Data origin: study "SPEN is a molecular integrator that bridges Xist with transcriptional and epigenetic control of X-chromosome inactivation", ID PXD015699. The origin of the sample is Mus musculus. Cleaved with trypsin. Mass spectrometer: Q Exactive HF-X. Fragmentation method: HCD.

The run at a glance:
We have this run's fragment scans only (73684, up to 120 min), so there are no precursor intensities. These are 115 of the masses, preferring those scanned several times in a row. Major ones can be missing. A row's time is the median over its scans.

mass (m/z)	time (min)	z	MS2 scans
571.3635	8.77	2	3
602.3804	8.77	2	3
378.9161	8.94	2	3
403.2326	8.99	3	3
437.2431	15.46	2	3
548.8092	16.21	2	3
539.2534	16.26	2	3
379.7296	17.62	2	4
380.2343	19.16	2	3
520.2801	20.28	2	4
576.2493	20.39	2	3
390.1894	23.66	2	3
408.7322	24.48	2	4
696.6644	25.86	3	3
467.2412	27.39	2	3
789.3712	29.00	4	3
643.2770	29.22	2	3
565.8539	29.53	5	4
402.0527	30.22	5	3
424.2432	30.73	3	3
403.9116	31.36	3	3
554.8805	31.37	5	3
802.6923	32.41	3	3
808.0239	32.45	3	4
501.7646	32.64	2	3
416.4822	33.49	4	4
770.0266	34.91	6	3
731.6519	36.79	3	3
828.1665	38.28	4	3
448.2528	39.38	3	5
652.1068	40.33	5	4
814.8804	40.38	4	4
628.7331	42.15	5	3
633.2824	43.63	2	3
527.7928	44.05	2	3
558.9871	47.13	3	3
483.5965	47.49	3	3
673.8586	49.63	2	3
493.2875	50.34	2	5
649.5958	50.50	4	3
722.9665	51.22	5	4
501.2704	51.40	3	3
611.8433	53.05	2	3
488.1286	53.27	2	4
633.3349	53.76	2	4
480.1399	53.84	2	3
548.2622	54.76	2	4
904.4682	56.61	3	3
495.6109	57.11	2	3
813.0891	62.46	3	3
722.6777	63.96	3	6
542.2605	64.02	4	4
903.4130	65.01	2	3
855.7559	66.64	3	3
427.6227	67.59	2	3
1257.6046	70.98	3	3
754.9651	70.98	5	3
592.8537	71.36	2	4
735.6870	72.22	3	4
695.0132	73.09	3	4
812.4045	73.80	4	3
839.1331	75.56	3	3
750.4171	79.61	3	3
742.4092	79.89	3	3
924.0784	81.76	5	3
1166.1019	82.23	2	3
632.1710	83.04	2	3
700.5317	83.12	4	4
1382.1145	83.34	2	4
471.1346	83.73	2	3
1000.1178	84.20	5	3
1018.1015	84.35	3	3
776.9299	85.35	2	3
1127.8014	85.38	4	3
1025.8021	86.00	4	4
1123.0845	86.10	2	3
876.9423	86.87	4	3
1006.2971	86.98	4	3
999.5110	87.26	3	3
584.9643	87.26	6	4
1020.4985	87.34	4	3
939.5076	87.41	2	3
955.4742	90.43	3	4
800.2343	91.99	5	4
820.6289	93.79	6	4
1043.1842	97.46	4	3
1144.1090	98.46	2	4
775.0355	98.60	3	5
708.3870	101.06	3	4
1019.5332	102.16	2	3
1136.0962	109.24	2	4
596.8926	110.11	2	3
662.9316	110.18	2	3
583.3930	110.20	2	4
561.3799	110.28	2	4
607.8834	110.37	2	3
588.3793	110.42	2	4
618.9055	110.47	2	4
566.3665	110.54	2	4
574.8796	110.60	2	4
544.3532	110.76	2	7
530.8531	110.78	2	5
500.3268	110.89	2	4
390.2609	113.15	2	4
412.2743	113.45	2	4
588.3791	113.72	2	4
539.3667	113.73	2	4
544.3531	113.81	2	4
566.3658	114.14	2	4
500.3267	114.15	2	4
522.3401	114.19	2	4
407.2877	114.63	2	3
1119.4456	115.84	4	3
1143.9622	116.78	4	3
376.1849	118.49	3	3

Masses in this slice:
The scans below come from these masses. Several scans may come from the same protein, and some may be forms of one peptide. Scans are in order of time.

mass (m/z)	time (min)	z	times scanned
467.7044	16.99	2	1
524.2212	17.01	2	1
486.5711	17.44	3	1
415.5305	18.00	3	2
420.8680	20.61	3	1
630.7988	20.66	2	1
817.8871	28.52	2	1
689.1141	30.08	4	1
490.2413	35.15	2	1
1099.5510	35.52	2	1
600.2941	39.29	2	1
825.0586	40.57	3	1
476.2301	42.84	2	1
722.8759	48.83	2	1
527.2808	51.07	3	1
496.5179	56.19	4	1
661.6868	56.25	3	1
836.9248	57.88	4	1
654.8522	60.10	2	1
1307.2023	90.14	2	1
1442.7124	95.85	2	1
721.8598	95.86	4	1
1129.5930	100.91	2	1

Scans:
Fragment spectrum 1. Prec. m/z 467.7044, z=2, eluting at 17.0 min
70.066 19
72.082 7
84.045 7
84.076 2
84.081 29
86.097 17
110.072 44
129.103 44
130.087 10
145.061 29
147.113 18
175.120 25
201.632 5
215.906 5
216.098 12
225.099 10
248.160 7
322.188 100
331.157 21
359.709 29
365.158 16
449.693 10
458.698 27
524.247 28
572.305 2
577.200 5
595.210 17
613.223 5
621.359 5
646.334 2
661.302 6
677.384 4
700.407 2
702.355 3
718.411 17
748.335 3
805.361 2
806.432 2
Peptide matches:
- EGSHSDFR, 99%
Protein: RNA binding motif protein 6 (Rbm6, S4R1W5)
Fragment assignments: 84.045 is Imm-E-H2O, 110.072 is Imm-H, 145.061 is int(GS), 175.120 is y1, 225.099 is int(SH), 322.188 is y2, 331.157 is y5 2+, 458.698 is precursor-H2O 2+, 524.247 is y4, 595.210 is b6-H2O, 613.223 is b6, 661.302 is y5, 748.335 is y6, 805.361 is y7

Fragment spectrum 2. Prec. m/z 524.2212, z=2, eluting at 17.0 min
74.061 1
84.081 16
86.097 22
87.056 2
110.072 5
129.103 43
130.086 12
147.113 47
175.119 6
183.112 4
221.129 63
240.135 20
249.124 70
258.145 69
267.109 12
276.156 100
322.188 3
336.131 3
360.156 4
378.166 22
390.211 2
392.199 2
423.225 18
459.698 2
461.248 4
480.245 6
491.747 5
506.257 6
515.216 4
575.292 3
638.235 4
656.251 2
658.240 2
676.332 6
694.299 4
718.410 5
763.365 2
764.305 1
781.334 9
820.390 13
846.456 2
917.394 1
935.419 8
Peptide matches:
- EHSGMNMNK, 99%
Protein: RNA binding motif protein 6 (Rbm6, S4R1W5)
Fragment assignments: 84.081 is Imm-K-NH3, 87.056 is Imm-N, 110.072 is Imm-H, 129.103 is y1-H2O, 130.086 is y1-NH3, 147.113 is y1, 267.109 is b2, 336.131 is b3-H2O, 392.199 is y3, 459.698 is y8 2+, 515.216 is precursor-H2O 2+, 638.235 is b6-H2O, 656.251 is b6, 694.299 is y6, 764.305 is y7-NH3, 781.334 is y7
Another precursor seems to contribute: LDGSTNAQSR (2+, m/z 524.75): 175.119 is y1, 390.211 is y3, 461.248 is y4, 575.292 is y5, 763.365 is y7, 820.390 is y8, 935.419 is y9

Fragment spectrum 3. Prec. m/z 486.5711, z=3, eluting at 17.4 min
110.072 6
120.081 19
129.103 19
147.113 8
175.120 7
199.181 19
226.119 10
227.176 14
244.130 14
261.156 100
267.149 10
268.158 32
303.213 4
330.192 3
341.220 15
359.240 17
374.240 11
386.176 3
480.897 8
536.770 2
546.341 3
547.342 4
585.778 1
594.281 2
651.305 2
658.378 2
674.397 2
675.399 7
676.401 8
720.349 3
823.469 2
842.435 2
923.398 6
Peptide matches:
- NRDTPHSDFRGR, 90%
Protein: RNA binding motif protein 6 (Rbm6, S4R1W5)
Fragment assignments: 110.072 is Imm-H, 120.081 is Imm-F, 175.120 is y1, 268.158 is y4 2+, 386.176 is b3, 480.897 is precursor-NH3 3+, 536.770 is y9 2+, 585.778 is y10-NH3 2+, 594.281 is y10 2+, 720.349 is y6-NH3, 923.398 is b8

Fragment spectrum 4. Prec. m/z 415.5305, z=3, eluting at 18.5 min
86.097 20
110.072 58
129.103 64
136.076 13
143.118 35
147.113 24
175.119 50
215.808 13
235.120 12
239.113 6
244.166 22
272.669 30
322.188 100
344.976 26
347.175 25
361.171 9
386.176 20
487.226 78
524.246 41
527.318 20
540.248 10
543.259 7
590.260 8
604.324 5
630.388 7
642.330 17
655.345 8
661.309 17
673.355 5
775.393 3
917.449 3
Peptide matches:
- NRDTPHSDFR, 99%
Protein: RNA binding motif protein 6 (Rbm6, S4R1W5)
Fragment assignments: 110.072 is Imm-H, 175.119 is y1, 235.120 is int(PH), 322.188 is y2, 361.171 is b6 2+, 386.176 is b3, 487.226 is b4, 524.246 is y4, 661.309 is y5

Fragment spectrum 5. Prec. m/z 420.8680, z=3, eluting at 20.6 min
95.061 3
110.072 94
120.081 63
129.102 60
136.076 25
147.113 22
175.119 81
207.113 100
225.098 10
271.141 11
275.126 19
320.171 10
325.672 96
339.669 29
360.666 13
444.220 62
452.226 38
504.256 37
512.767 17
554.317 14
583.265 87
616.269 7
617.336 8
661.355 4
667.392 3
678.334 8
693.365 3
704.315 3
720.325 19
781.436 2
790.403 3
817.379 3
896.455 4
Peptide matches:
- GRETPHMNYR, 99%
Protein: RNA binding motif protein 6 (Rbm6, S4R1W5)
Fragment assignments: 110.072 is Imm-H, 136.076 is Imm-Y, 175.119 is y1, 271.141 is b5 2+, 320.171 is y2-H2O, 339.669 is b6 2+, 360.666 is y5 2+, 444.220 is b4, 452.226 is y3, 583.265 is y4, 678.334 is b6, 720.325 is y5, 817.379 is y6

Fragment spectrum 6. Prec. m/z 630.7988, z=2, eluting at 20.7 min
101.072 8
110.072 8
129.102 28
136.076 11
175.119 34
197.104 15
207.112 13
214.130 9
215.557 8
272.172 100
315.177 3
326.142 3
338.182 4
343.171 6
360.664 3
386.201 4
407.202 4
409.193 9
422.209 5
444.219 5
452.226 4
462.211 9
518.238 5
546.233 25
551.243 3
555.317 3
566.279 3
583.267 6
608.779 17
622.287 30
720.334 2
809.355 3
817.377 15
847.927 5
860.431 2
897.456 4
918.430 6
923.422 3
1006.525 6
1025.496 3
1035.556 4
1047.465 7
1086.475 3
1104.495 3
The same neutral mass as scan 5, at another charge and at about the same time. Shared peaks include scan 5's b4, y1, y3, y4, y5, y5 2+ and y6.
Peptide matches:
- GRETPHMNYR, 99%
Protein: RNA binding motif protein 6 (Rbm6, S4R1W5)
Fragment assignments: 110.072 is Imm-H, 136.076 is Imm-Y, 175.119 is y1, 197.104 is b2-NH3, 214.130 is b2, 315.177 is a3, 326.142 is b3-NH3, 338.182 is y2, 343.171 is b3, 360.664 is y5 2+, 409.193 is y6 2+, 444.219 is b4, 452.226 is y3, 462.211 is b8 2+, 583.267 is y4, 622.287 is precursor-NH3 2+, 720.334 is y5, 817.377 is y6, 918.430 is y7, 923.422 is b8, 1047.465 is y8, 1086.475 is b9

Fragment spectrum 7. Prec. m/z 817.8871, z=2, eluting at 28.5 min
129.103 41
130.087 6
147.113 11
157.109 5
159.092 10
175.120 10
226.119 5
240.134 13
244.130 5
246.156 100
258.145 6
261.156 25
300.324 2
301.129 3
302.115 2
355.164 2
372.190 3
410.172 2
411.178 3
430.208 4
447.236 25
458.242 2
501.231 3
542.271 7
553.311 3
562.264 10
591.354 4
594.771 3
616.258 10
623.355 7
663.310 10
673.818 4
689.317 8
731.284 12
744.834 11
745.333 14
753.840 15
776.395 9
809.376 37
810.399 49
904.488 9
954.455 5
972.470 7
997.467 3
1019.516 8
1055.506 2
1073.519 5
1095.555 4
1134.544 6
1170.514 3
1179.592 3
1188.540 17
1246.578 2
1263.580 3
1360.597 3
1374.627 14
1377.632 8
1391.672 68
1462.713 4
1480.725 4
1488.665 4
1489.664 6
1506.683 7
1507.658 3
Peptide matches:
- KENEDDKLTDWNK, 99%
Protein: RNA binding motif protein 6 (Rbm6, S4R1W5)
Fragment assignments: 129.103 is y1-H2O, 130.087 is y1-NH3, 147.113 is y1, 159.092 is Imm-W, 240.134 is b2-H2O, 244.130 is y2-NH3, 258.145 is b2, 261.156 is y2, 301.129 is int(WN), 302.115 is int(DW), 355.164 is b3-NH3, 372.190 is b3, 430.208 is y3-NH3, 447.236 is y3, 501.231 is b4, 562.264 is y4, 594.771 is b10 2+, 616.258 is b5, 663.310 is y5, 689.317 is y11 2+, 731.284 is b6, 744.834 is b12 2+, 745.333 is y12-NH3 2+, 753.840 is y12 2+, 776.395 is y6, 809.376 is precursor-NH3 2+, 904.488 is y7, 954.455 is b8-H2O, 972.470 is b8, 1019.516 is y8, 1055.506 is b9-H2O, 1073.519 is b9, 1134.544 is y9, 1188.540 is b10, 1263.580 is y10, 1360.597 is y11-NH3, 1374.627 is b11, 1377.632 is y11, 1488.665 is b12, 1489.664 is b12 13C, 1506.683 is y12

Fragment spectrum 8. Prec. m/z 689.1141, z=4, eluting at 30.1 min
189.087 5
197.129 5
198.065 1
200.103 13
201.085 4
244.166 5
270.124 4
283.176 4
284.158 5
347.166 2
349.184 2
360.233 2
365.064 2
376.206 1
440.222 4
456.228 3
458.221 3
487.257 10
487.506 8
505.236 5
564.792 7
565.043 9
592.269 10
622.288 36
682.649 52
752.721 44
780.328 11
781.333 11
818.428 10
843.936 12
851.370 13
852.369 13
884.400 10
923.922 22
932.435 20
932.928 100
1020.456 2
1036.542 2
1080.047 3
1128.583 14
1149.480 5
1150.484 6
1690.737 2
Peptide matches:
- TSIPVPSEKQPNQPRPADKEHELR, 60%
Protein: RNA binding motif protein 6 (Rbm6, S4R1W5), if the peptide is right
Fragment assignments: 189.087 is b2, 284.158 is b3-H2O, 752.721 is y19 3+, 843.936 is y14 2+, 1036.542 is y17 2+, 1080.047 is y18 2+, 1128.583 is y19 2+

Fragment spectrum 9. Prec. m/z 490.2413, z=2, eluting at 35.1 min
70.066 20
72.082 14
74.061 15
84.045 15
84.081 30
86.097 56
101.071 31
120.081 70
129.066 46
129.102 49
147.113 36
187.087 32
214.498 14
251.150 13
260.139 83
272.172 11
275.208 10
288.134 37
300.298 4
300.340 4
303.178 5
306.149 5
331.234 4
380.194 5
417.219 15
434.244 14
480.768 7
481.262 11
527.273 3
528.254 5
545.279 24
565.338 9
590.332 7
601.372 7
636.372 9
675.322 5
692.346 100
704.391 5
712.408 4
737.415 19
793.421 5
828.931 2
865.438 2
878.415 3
Peptide matches:
- TWFQNQR, 99%
Protein: Homeobox protein NANOG (Nanog, Q80Z64)
Fragment assignments: 74.061 is a1, 84.045 is Imm-Q-NH3, 101.071 is Imm-Q, 120.081 is Imm-F, 260.139 is a2, 288.134 is b2, 303.178 is y2, 417.219 is y3, 528.254 is y4-NH3, 545.279 is y4, 675.322 is y5-NH3, 692.346 is y5, 878.415 is y6

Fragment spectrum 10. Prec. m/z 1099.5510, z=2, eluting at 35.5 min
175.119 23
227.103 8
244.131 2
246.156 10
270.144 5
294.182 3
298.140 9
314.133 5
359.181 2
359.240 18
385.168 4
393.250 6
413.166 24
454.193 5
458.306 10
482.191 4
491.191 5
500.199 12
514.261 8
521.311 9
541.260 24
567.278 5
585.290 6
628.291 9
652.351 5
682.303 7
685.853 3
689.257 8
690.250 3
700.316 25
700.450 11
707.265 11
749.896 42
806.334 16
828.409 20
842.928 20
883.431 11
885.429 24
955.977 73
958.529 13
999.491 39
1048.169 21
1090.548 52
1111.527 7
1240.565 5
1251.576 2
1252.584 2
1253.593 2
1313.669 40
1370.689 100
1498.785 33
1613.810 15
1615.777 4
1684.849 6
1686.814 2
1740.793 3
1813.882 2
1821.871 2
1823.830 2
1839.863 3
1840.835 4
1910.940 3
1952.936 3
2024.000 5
Peptide matches:
- LSSPEADKGPEEEENKVLAR, 99%
Protein: Homeobox protein NANOG (Nanog, Q80Z64)
Fragment assignments: 175.119 is y1, 227.103 is int(PE), 244.131 is int(DK), 246.156 is y2, 270.144 is b3-H2O, 298.140 is int(PEA), 314.133 is int(SPE), 359.240 is y3, 413.166 is int(PEAD), 458.306 is y4, 541.260 is int(PEADK), 567.278 is b6-H2O, 585.290 is b6, 682.303 is b7-H2O, 685.853 is y12 2+, 700.316 is b7, 700.450 is y6, 749.896 is y13 2+, 828.409 is b8, 842.928 is y15 2+, 885.429 is b9, 955.977 is y17 2+, 958.529 is y8, 999.491 is y18 2+, 1090.548 is precursor-H2O 2+, 1111.527 is b11, 1240.565 is b12, 1313.669 is y11, 1370.689 is y12, 1498.785 is y13, 1613.810 is y14, 1684.849 is y15, 1740.793 is b16, 1813.882 is y16, 1839.863 is b17, 1910.940 is y17, 1952.936 is b18

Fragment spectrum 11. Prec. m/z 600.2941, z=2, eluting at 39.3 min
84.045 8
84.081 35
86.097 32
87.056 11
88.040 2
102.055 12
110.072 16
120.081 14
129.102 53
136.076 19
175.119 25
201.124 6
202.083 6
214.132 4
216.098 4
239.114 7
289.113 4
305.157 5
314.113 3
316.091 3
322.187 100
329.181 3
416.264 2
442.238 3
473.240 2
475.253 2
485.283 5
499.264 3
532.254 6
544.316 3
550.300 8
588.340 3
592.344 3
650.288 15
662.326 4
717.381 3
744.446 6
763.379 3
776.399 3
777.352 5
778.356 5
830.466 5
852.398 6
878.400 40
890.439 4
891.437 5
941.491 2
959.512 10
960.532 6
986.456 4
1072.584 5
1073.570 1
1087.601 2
Peptide matches:
- GRGTYDLDFR, 98%
Protein: RNA binding motif protein 6 (Rbm6, S4R1W5)
Fragment assignments: 86.097 is Imm-L/I, 88.040 is Imm-D, 120.081 is Imm-F, 136.076 is Imm-Y, 175.119 is y1, 214.132 is b2, 305.157 is y2-NH3, 322.187 is y2, 550.300 is y4, 650.288 is b6, 763.379 is b7, 878.400 is b8, 986.456 is y8
Another precursor seems to contribute: KLELELEQAK (2+, m/z 600.85): 475.253 is y4, 588.340 is y5, 717.381 is y6, 830.466 is y7, 1072.584 is y9

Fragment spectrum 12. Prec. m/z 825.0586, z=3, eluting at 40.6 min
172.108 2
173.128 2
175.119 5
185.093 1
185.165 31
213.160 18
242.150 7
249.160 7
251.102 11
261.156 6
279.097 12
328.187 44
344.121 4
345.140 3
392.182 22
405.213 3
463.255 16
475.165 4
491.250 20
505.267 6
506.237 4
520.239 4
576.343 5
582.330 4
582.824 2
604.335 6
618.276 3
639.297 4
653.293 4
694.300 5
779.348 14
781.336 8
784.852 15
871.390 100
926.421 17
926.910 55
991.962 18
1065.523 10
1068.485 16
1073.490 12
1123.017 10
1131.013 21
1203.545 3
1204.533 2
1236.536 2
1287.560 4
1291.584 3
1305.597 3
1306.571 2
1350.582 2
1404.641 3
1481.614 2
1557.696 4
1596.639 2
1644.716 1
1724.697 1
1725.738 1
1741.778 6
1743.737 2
Peptide matches:
- VLDYIQPSPQEREHSGMNMNK, 99%
Protein: RNA binding motif protein 6 (Rbm6, S4R1W5)
Fragment assignments: 185.093 is int(PS), 185.165 is a2, 213.160 is b2, 242.150 is int(IQ), 251.102 is int(DY-CO), 261.156 is y2, 279.097 is int(DY), 328.187 is b3, 392.182 is int(LDY), 405.213 is int(YIQ), 463.255 is a4, 491.250 is b4, 505.267 is int(LDYI), 506.237 is y4, 520.239 is int(DYIQ), 576.343 is a5, 604.335 is b5, 694.300 is y6, 779.348 is y13 2+, 781.336 is y7, 871.390 is y15 2+, 926.421 is y16-H2O 2+, 926.910 is y16-NH3 2+, 991.962 is y17 2+, 1073.490 is y18 2+, 1131.013 is y19 2+, 1203.545 is y10, 1557.696 is y13, 1644.716 is y14, 1741.778 is y15

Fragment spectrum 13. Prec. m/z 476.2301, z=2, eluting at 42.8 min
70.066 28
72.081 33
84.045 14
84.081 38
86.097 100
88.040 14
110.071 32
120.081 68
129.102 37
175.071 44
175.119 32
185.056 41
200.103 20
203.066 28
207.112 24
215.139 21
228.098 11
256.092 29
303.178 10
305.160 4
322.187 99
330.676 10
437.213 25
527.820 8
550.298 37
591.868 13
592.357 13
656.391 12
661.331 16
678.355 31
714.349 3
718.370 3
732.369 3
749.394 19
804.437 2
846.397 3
Peptide matches:
- DSAQLDFR, 99%
Protein: RNA binding motif protein 6 (Rbm6, S4R1W5)
Fragment assignments: 84.045 is Imm-Q-NH3, 86.097 is Imm-L/I, 88.040 is a1, 120.081 is Imm-F, 175.071 is a2, 175.119 is y1, 185.056 is b2-H2O, 200.103 is int(AQ), 203.066 is b2, 256.092 is b3-H2O, 305.160 is y2-NH3, 322.187 is y2, 330.676 is y5-H2O 2+, 437.213 is y3, 550.298 is y4, 661.331 is y5-NH3, 678.355 is y5, 732.369 is y6-NH3, 749.394 is y6

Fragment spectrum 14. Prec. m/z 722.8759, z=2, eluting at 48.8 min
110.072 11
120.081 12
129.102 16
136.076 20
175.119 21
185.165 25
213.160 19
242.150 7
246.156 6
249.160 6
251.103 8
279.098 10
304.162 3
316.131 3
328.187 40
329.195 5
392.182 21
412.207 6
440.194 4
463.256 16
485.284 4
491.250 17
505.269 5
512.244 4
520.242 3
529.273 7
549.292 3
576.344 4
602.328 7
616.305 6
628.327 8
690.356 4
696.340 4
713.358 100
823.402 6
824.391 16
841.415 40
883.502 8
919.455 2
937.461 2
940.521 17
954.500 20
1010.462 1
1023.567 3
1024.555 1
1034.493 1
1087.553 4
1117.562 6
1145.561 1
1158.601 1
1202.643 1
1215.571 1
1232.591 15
Compared with scan 12, the neutral mass is about 1028.42 Da lighter. The peaks in common include scan 12's b2, b3 and b4. Moved by the same mass: that scan's y13 to 529.273 (y4 here), y14 to 616.305 (y5 here), y15 to 713.358 (y6 here).
Peptide matches:
- VLDYIQPSPQER, 99%
Protein: RNA binding motif protein 6 (Rbm6, S4R1W5)
Fragment assignments: 136.076 is Imm-Y, 175.119 is y1, 185.165 is a2, 213.160 is b2, 242.150 is int(IQ), 251.103 is int(DY-CO), 279.098 is int(DY), 304.162 is y2, 328.187 is b3, 392.182 is int(LDY), 412.207 is y7-H2O 2+, 463.256 is a4, 491.250 is b4, 505.269 is int(LDYI), 512.244 is y4-NH3, 520.242 is int(DYIQ), 529.273 is y4, 616.305 is y5, 713.358 is y6, 823.402 is y7-H2O, 824.391 is y7-NH3, 841.415 is y7, 954.500 is y8, 1117.562 is y9, 1215.571 is y10-NH3, 1232.591 is y10
Another precursor seems to contribute: MGPAM[Oxidation]GPALGAGIER (2+, m/z 722.36): 602.328 is y6, 883.502 is y9, 940.521 is y10, 1087.553 is y11, 1158.601 is y12

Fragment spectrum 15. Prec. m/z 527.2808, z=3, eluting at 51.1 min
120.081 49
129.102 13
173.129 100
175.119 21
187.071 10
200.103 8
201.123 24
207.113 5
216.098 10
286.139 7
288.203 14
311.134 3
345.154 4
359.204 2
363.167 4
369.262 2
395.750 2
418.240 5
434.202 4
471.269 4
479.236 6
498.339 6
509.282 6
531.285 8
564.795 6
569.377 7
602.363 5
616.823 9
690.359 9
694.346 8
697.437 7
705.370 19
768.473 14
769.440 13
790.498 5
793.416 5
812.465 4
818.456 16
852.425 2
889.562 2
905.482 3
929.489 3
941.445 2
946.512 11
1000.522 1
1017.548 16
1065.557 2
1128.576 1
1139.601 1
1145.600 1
Peptide matches:
- TVFSQAQLCALKDR, 99%
Protein: Homeobox protein NANOG (Nanog, Q80Z64)
Fragment assignments: 120.081 is Imm-F, 173.129 is a2, 175.119 is y1, 200.103 is int(QA), 201.123 is b2, 216.098 is int(SQ), 345.154 is int(FSQ-H2O), 363.167 is int(FSQ), 418.240 is y3, 434.202 is int(FSQA), 509.282 is y9 2+, 564.795 is y10-NH3 2+, 602.363 is y5, 616.823 is y11 2+, 690.359 is y12 2+, 694.346 is b13-H2O 2+, 705.370 is y6, 818.456 is y7, 929.489 is y8-NH3, 946.512 is y8, 1000.522 is y9-NH3, 1017.548 is y9, 1128.576 is y10-NH3, 1145.600 is y10

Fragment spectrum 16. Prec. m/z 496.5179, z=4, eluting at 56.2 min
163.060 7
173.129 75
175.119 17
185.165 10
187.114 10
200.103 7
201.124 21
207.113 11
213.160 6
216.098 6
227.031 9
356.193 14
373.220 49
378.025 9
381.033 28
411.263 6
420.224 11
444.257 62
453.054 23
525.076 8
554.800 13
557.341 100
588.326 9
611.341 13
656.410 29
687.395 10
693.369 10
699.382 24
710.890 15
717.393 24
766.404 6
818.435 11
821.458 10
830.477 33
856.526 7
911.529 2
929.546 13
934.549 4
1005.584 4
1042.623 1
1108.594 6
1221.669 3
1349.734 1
Against scan 15, this peptide measures about 403.22 Da heavier. The peaks in common include scan 15's b2. Moved by the same mass: that scan's y3 to 821.458 (y6 here), y5 to 1005.584 (y8 here), y6 to 1108.594 (y9 here), y7 to 1221.669 (y10 here), y8 to 1349.734 (y11 here).
Peptide matches:
- TVFSQAQLCALKDRFQK, 99%
Protein: Homeobox protein NANOG (Nanog, Q80Z64)
Fragment assignments: 173.129 is a2, 201.124 is b2, 554.800 is y9 2+, 611.341 is y10 2+, 693.369 is y5, 710.890 is y12 2+, 766.404 is y13-NH3 2+, 818.435 is y14 2+, 821.458 is y6, 934.549 is y7, 1005.584 is y8, 1108.594 is y9, 1221.669 is y10, 1349.734 is y11
Another precursor seems to contribute: KQYPISLVLAPTR (3+, m/z 495.96): 175.119 is y1, 373.220 is y3, 420.224 is b3, 444.257 is y4, 557.341 is y5, 656.410 is y6, 717.393 is b6, 830.477 is b7, 856.526 is y8, 929.546 is b8, 1042.623 is b9

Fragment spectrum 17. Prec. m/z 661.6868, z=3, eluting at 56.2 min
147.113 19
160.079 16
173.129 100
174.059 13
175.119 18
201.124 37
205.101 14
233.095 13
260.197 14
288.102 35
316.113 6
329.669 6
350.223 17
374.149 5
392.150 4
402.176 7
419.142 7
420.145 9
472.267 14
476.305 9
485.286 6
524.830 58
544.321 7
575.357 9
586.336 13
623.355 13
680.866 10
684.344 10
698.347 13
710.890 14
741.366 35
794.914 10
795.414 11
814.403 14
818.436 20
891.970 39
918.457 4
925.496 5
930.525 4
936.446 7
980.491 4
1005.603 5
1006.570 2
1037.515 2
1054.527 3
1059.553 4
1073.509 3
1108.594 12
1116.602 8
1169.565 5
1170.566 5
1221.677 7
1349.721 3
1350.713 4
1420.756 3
The same neutral mass as scan 16, at another charge and at about the same time. Shared peaks include that scan's b2, y9, y10, y12 2+ and y14 2+.
Peptide matches:
- TVFSQAQLCALKDRFQK, 99%
Protein: Homeobox protein NANOG (Nanog, Q80Z64)
Fragment assignments: 147.113 is y1, 173.129 is a2, 201.124 is b2, 710.890 is y12 2+, 818.436 is y14 2+, 891.970 is y15 2+, 1108.594 is y9, 1221.677 is y10

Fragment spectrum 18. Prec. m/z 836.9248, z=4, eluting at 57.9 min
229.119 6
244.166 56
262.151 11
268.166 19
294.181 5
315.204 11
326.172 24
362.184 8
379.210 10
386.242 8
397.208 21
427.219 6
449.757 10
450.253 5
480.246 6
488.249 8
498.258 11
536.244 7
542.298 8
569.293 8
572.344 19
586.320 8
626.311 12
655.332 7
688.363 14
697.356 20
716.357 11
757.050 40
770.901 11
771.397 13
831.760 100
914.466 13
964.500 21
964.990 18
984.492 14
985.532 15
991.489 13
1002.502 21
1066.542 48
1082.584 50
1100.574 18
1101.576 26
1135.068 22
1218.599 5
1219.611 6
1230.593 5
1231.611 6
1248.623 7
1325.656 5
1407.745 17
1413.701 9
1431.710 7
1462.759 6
Peptide matches: unassigned

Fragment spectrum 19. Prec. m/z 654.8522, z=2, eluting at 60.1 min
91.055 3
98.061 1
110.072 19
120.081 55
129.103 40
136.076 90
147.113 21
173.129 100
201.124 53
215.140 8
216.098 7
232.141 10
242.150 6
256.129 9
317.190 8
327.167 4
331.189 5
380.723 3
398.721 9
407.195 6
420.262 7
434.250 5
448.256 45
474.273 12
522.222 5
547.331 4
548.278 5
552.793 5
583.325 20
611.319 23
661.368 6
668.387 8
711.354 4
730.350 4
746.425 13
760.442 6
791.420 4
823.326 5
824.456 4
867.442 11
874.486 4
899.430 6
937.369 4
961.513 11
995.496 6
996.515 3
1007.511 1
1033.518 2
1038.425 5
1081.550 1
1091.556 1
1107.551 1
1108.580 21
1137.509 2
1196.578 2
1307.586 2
Compared with scan 15, this peptide measures about 271.13 Da lighter. The peaks in common include that scan's b2. Moved by the same mass: scan 15's y3 to 147.113 (y1 here), y6 to 434.250 (y4 here), y7 to 547.331 (y5 here), y9 to 746.425 (y7 here), y10 to 874.486 (y8 here).
Peptide matches:
- TVFSQAQLCALK, 99%
Protein: Homeobox protein NANOG (Nanog, Q80Z64)
Fragment assignments: 120.081 is Imm-F, 129.103 is y1-H2O, 147.113 is y1, 173.129 is a2, 201.124 is b2, 434.250 is y4, 547.331 is y5, 746.425 is y7, 874.486 is y8, 961.513 is y9, 1091.556 is y10-NH3, 1108.580 is y10

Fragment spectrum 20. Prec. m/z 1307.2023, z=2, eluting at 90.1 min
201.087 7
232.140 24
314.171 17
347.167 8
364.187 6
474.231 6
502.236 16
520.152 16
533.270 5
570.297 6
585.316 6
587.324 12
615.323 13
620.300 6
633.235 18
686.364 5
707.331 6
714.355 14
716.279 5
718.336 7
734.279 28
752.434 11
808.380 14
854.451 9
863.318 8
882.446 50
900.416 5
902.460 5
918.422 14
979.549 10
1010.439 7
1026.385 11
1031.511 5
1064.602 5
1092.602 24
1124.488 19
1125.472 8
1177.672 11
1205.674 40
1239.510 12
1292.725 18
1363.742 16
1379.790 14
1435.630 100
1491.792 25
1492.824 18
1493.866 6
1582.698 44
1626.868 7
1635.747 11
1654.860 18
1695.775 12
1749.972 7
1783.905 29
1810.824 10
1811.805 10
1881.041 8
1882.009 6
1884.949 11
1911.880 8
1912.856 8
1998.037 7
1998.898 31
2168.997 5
Peptide matches:
- YLSLQQMQELSSILNLSYKQVK, 90%
Protein: Homeobox protein NANOG (Nanog, Q80Z64)
Fragment assignments: 364.187 is b3, 587.324 is b5-H2O, 752.434 is y6, 979.549 is y8, 1379.790 is y12, 1749.972 is y15, 1881.041 is y16
Another precursor seems to contribute: AELMGISTDIFPVDNSDTSSSVDGR (2+, m/z 1307.11): 201.087 is b2, 232.140 is y2, 314.171 is b3, 347.167 is y3, 502.236 is b5, 533.270 is y5, 620.300 is y6, 707.331 is y7, 808.380 is y8, 918.422 is b9, 1010.439 is y10, 1031.511 is b10, 1124.488 is y11, 1239.510 is y12, 1435.630 is y14, 1582.698 is y15, 1695.775 is y16, 1998.898 is y19, 2168.997 is y21

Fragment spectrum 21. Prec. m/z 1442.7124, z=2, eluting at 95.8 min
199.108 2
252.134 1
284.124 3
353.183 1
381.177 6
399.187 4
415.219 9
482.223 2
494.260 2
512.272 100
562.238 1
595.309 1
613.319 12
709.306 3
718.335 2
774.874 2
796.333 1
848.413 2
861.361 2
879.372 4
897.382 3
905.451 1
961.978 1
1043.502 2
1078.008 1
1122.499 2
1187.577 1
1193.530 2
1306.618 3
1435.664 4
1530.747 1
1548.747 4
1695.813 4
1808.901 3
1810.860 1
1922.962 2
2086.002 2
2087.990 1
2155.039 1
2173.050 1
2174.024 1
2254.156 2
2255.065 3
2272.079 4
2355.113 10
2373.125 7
Peptide matches:
- ESHAHFSTPQALELFLNYSVTPPGEI, 99%
Protein: Homeobox protein NANOG (Nanog, Q80Z64)
Fragment assignments: 199.108 is int(TP), 252.134 is int(PPG), 284.124 is int(PGE), 353.183 is int(TPPG), 381.177 is int(PPGE), 415.219 is y4, 494.260 is y5-H2O, 512.272 is y5, 562.238 is b5, 595.309 is y6-H2O, 613.319 is y6, 709.306 is b6, 718.335 is b13 2+, 774.874 is b14 2+, 796.333 is b7, 848.413 is b15 2+, 879.372 is b8-H2O, 897.382 is b8, 961.978 is b17 2+, 1043.502 is b18 2+, 1078.008 is b19-H2O 2+, 1122.499 is b10, 1193.530 is b11, 1306.618 is b12, 1435.664 is b13, 1530.747 is b14-H2O, 1548.747 is b14, 1695.813 is b15, 1808.901 is b16, 1922.962 is b17, 2086.002 is b18, 2155.039 is b19-H2O, 2173.050 is b19, 2255.065 is b20-NH3, 2272.079 is b20, 2355.113 is b21-H2O, 2373.125 is b21

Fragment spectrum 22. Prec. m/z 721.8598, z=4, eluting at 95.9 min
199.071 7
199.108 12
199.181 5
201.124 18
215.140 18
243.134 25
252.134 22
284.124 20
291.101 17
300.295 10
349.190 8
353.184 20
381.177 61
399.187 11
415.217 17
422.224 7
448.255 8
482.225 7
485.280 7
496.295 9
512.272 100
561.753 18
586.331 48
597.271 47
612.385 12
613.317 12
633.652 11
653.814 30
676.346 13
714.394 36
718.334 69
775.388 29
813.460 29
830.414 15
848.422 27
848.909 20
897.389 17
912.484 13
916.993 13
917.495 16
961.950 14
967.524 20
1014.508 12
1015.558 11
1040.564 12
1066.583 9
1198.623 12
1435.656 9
Same neutral mass as scan 21, in a different charge state and at about the same time. Recurring here: scan 21's b8, b13, b13 2+, b15 2+, y4, y5 and y6.
Peptide matches:
- ESHAHFSTPQALELFLNYSVTPPGEI, 90%
Protein: Homeobox protein NANOG (Nanog, Q80Z64)
Fragment assignments: 199.071 is b2-H2O, 243.134 is y2-H2O, 252.134 is int(PPG), 284.124 is int(PGE), 353.184 is int(TPPG), 381.177 is int(PPGE), 415.217 is y4, 512.272 is y5, 561.753 is b10 2+, 597.271 is b11 2+, 613.317 is y6, 653.814 is b12 2+, 718.334 is b13 2+, 848.422 is b15 2+, 897.389 is b8, 1435.656 is b13

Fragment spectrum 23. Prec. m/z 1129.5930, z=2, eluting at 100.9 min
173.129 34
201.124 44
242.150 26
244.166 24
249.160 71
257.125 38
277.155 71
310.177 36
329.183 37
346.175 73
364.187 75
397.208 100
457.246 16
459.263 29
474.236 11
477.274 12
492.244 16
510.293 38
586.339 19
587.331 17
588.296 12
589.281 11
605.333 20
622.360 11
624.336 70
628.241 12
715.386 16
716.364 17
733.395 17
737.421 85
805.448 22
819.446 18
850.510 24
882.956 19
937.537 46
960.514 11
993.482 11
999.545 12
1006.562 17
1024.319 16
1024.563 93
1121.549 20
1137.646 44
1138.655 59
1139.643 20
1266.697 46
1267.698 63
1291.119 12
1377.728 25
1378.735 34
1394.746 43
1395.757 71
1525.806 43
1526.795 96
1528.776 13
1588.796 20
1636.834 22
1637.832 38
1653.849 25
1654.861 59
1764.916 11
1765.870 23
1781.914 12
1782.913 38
Relative to scan 20, this peptide measures about 355.22 Da lighter. Shared peaks include that scan's b3. Moved by the same mass: scan 20's y6 to 397.208 (y3 here), y8 to 624.336 (y5 here), y12 to 1024.563 (y9 here), y15 to 1394.746 (y12 here), y16 to 1525.806 (y13 here).
Peptide matches:
- YLSLQQMQELSSILNLSYK, 99%
Protein: Homeobox protein NANOG (Nanog, Q80Z64)
Fragment assignments: 173.129 is int(LS-CO), 201.124 is int(LS), 242.150 is int(LQ), 249.160 is a2, 257.125 is int(QQ), 277.155 is b2, 310.177 is y2, 329.183 is int(SLQ), 346.175 is b3-H2O, 364.187 is b3, 397.208 is y3, 459.263 is b4-H2O, 477.274 is b4, 510.293 is y4, 588.296 is b5-NH3, 605.333 is b5, 624.336 is y5, 715.386 is b6-H2O, 716.364 is b6-NH3, 733.395 is b6, 737.421 is y6, 850.510 is y7, 882.956 is y15-NH3 2+, 937.537 is y8, 1006.562 is y9-H2O, 1024.563 is y9, 1121.549 is b9, 1137.646 is y10, 1138.655 is y10 13C, 1266.697 is y11, 1267.698 is y11 13C, 1377.728 is y12-NH3, 1378.735 is y12-NH3 13C, 1394.746 is y12, 1395.757 is y12 13C, 1525.806 is y13, 1636.834 is y14-NH3, 1637.832 is y14-NH3 13C, 1653.849 is y14, 1764.916 is y15-NH3, 1781.914 is y15

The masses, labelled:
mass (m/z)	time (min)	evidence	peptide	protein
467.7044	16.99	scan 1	EGSHSDFR	Rbm6
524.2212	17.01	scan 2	EHSGMNMNK	Rbm6
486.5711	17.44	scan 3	NRDTPHSDFRGR	Rbm6
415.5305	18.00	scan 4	NRDTPHSDFR	Rbm6
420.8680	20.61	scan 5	GRETPHMNYR	Rbm6
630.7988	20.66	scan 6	GRETPHMNYR	Rbm6
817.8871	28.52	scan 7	KENEDDKLTDWNK	Rbm6
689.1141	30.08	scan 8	TSIPVPSEKQPNQPRPADKEHELR (uncertain)	Rbm6, if the peptide is right
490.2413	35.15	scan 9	TWFQNQR	Nanog
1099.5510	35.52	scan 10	LSSPEADKGPEEEENKVLAR	Nanog
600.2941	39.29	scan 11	GRGTYDLDFR	Rbm6
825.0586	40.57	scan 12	VLDYIQPSPQEREHSGMNMNK	Rbm6
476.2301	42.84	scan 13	DSAQLDFR	Rbm6
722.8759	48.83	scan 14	VLDYIQPSPQER	Rbm6
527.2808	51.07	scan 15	TVFSQAQLCALKDR	Nanog
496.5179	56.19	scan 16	TVFSQAQLCALKDRFQK	Nanog
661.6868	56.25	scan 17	TVFSQAQLCALKDRFQK	Nanog
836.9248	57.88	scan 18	unknown	-
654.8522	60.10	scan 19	TVFSQAQLCALK	Nanog
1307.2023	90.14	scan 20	YLSLQQMQELSSILNLSYKQVK	Nanog
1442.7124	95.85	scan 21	ESHAHFSTPQALELFLNYSVTPPGEI	Nanog
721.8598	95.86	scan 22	ESHAHFSTPQALELFLNYSVTPPGEI	Nanog
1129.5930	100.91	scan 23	YLSLQQMQELSSILNLSYK	Nanog

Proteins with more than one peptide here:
- Scans 1, 2, 3, 4, 5, 6, 7, 11, 12, 13 and 14: 10 peptides of RNA binding motif protein 6 (Rbm6, S4R1W5). These scans cover residues 109-116, 147-156, 177-186, 189-196, 249-260, 292-312 and 937-949 of its 1118 residues. Scan 8 may belong here too.
- Scans 9, 10, 15, 16, 17, 19, 20, 21, 22 and 23: 8 peptides of Homeobox protein NANOG (Nanog, Q80Z64). These scans cover residues 76-95, 101-117, 120-148 and 280-305 of its 305 residues.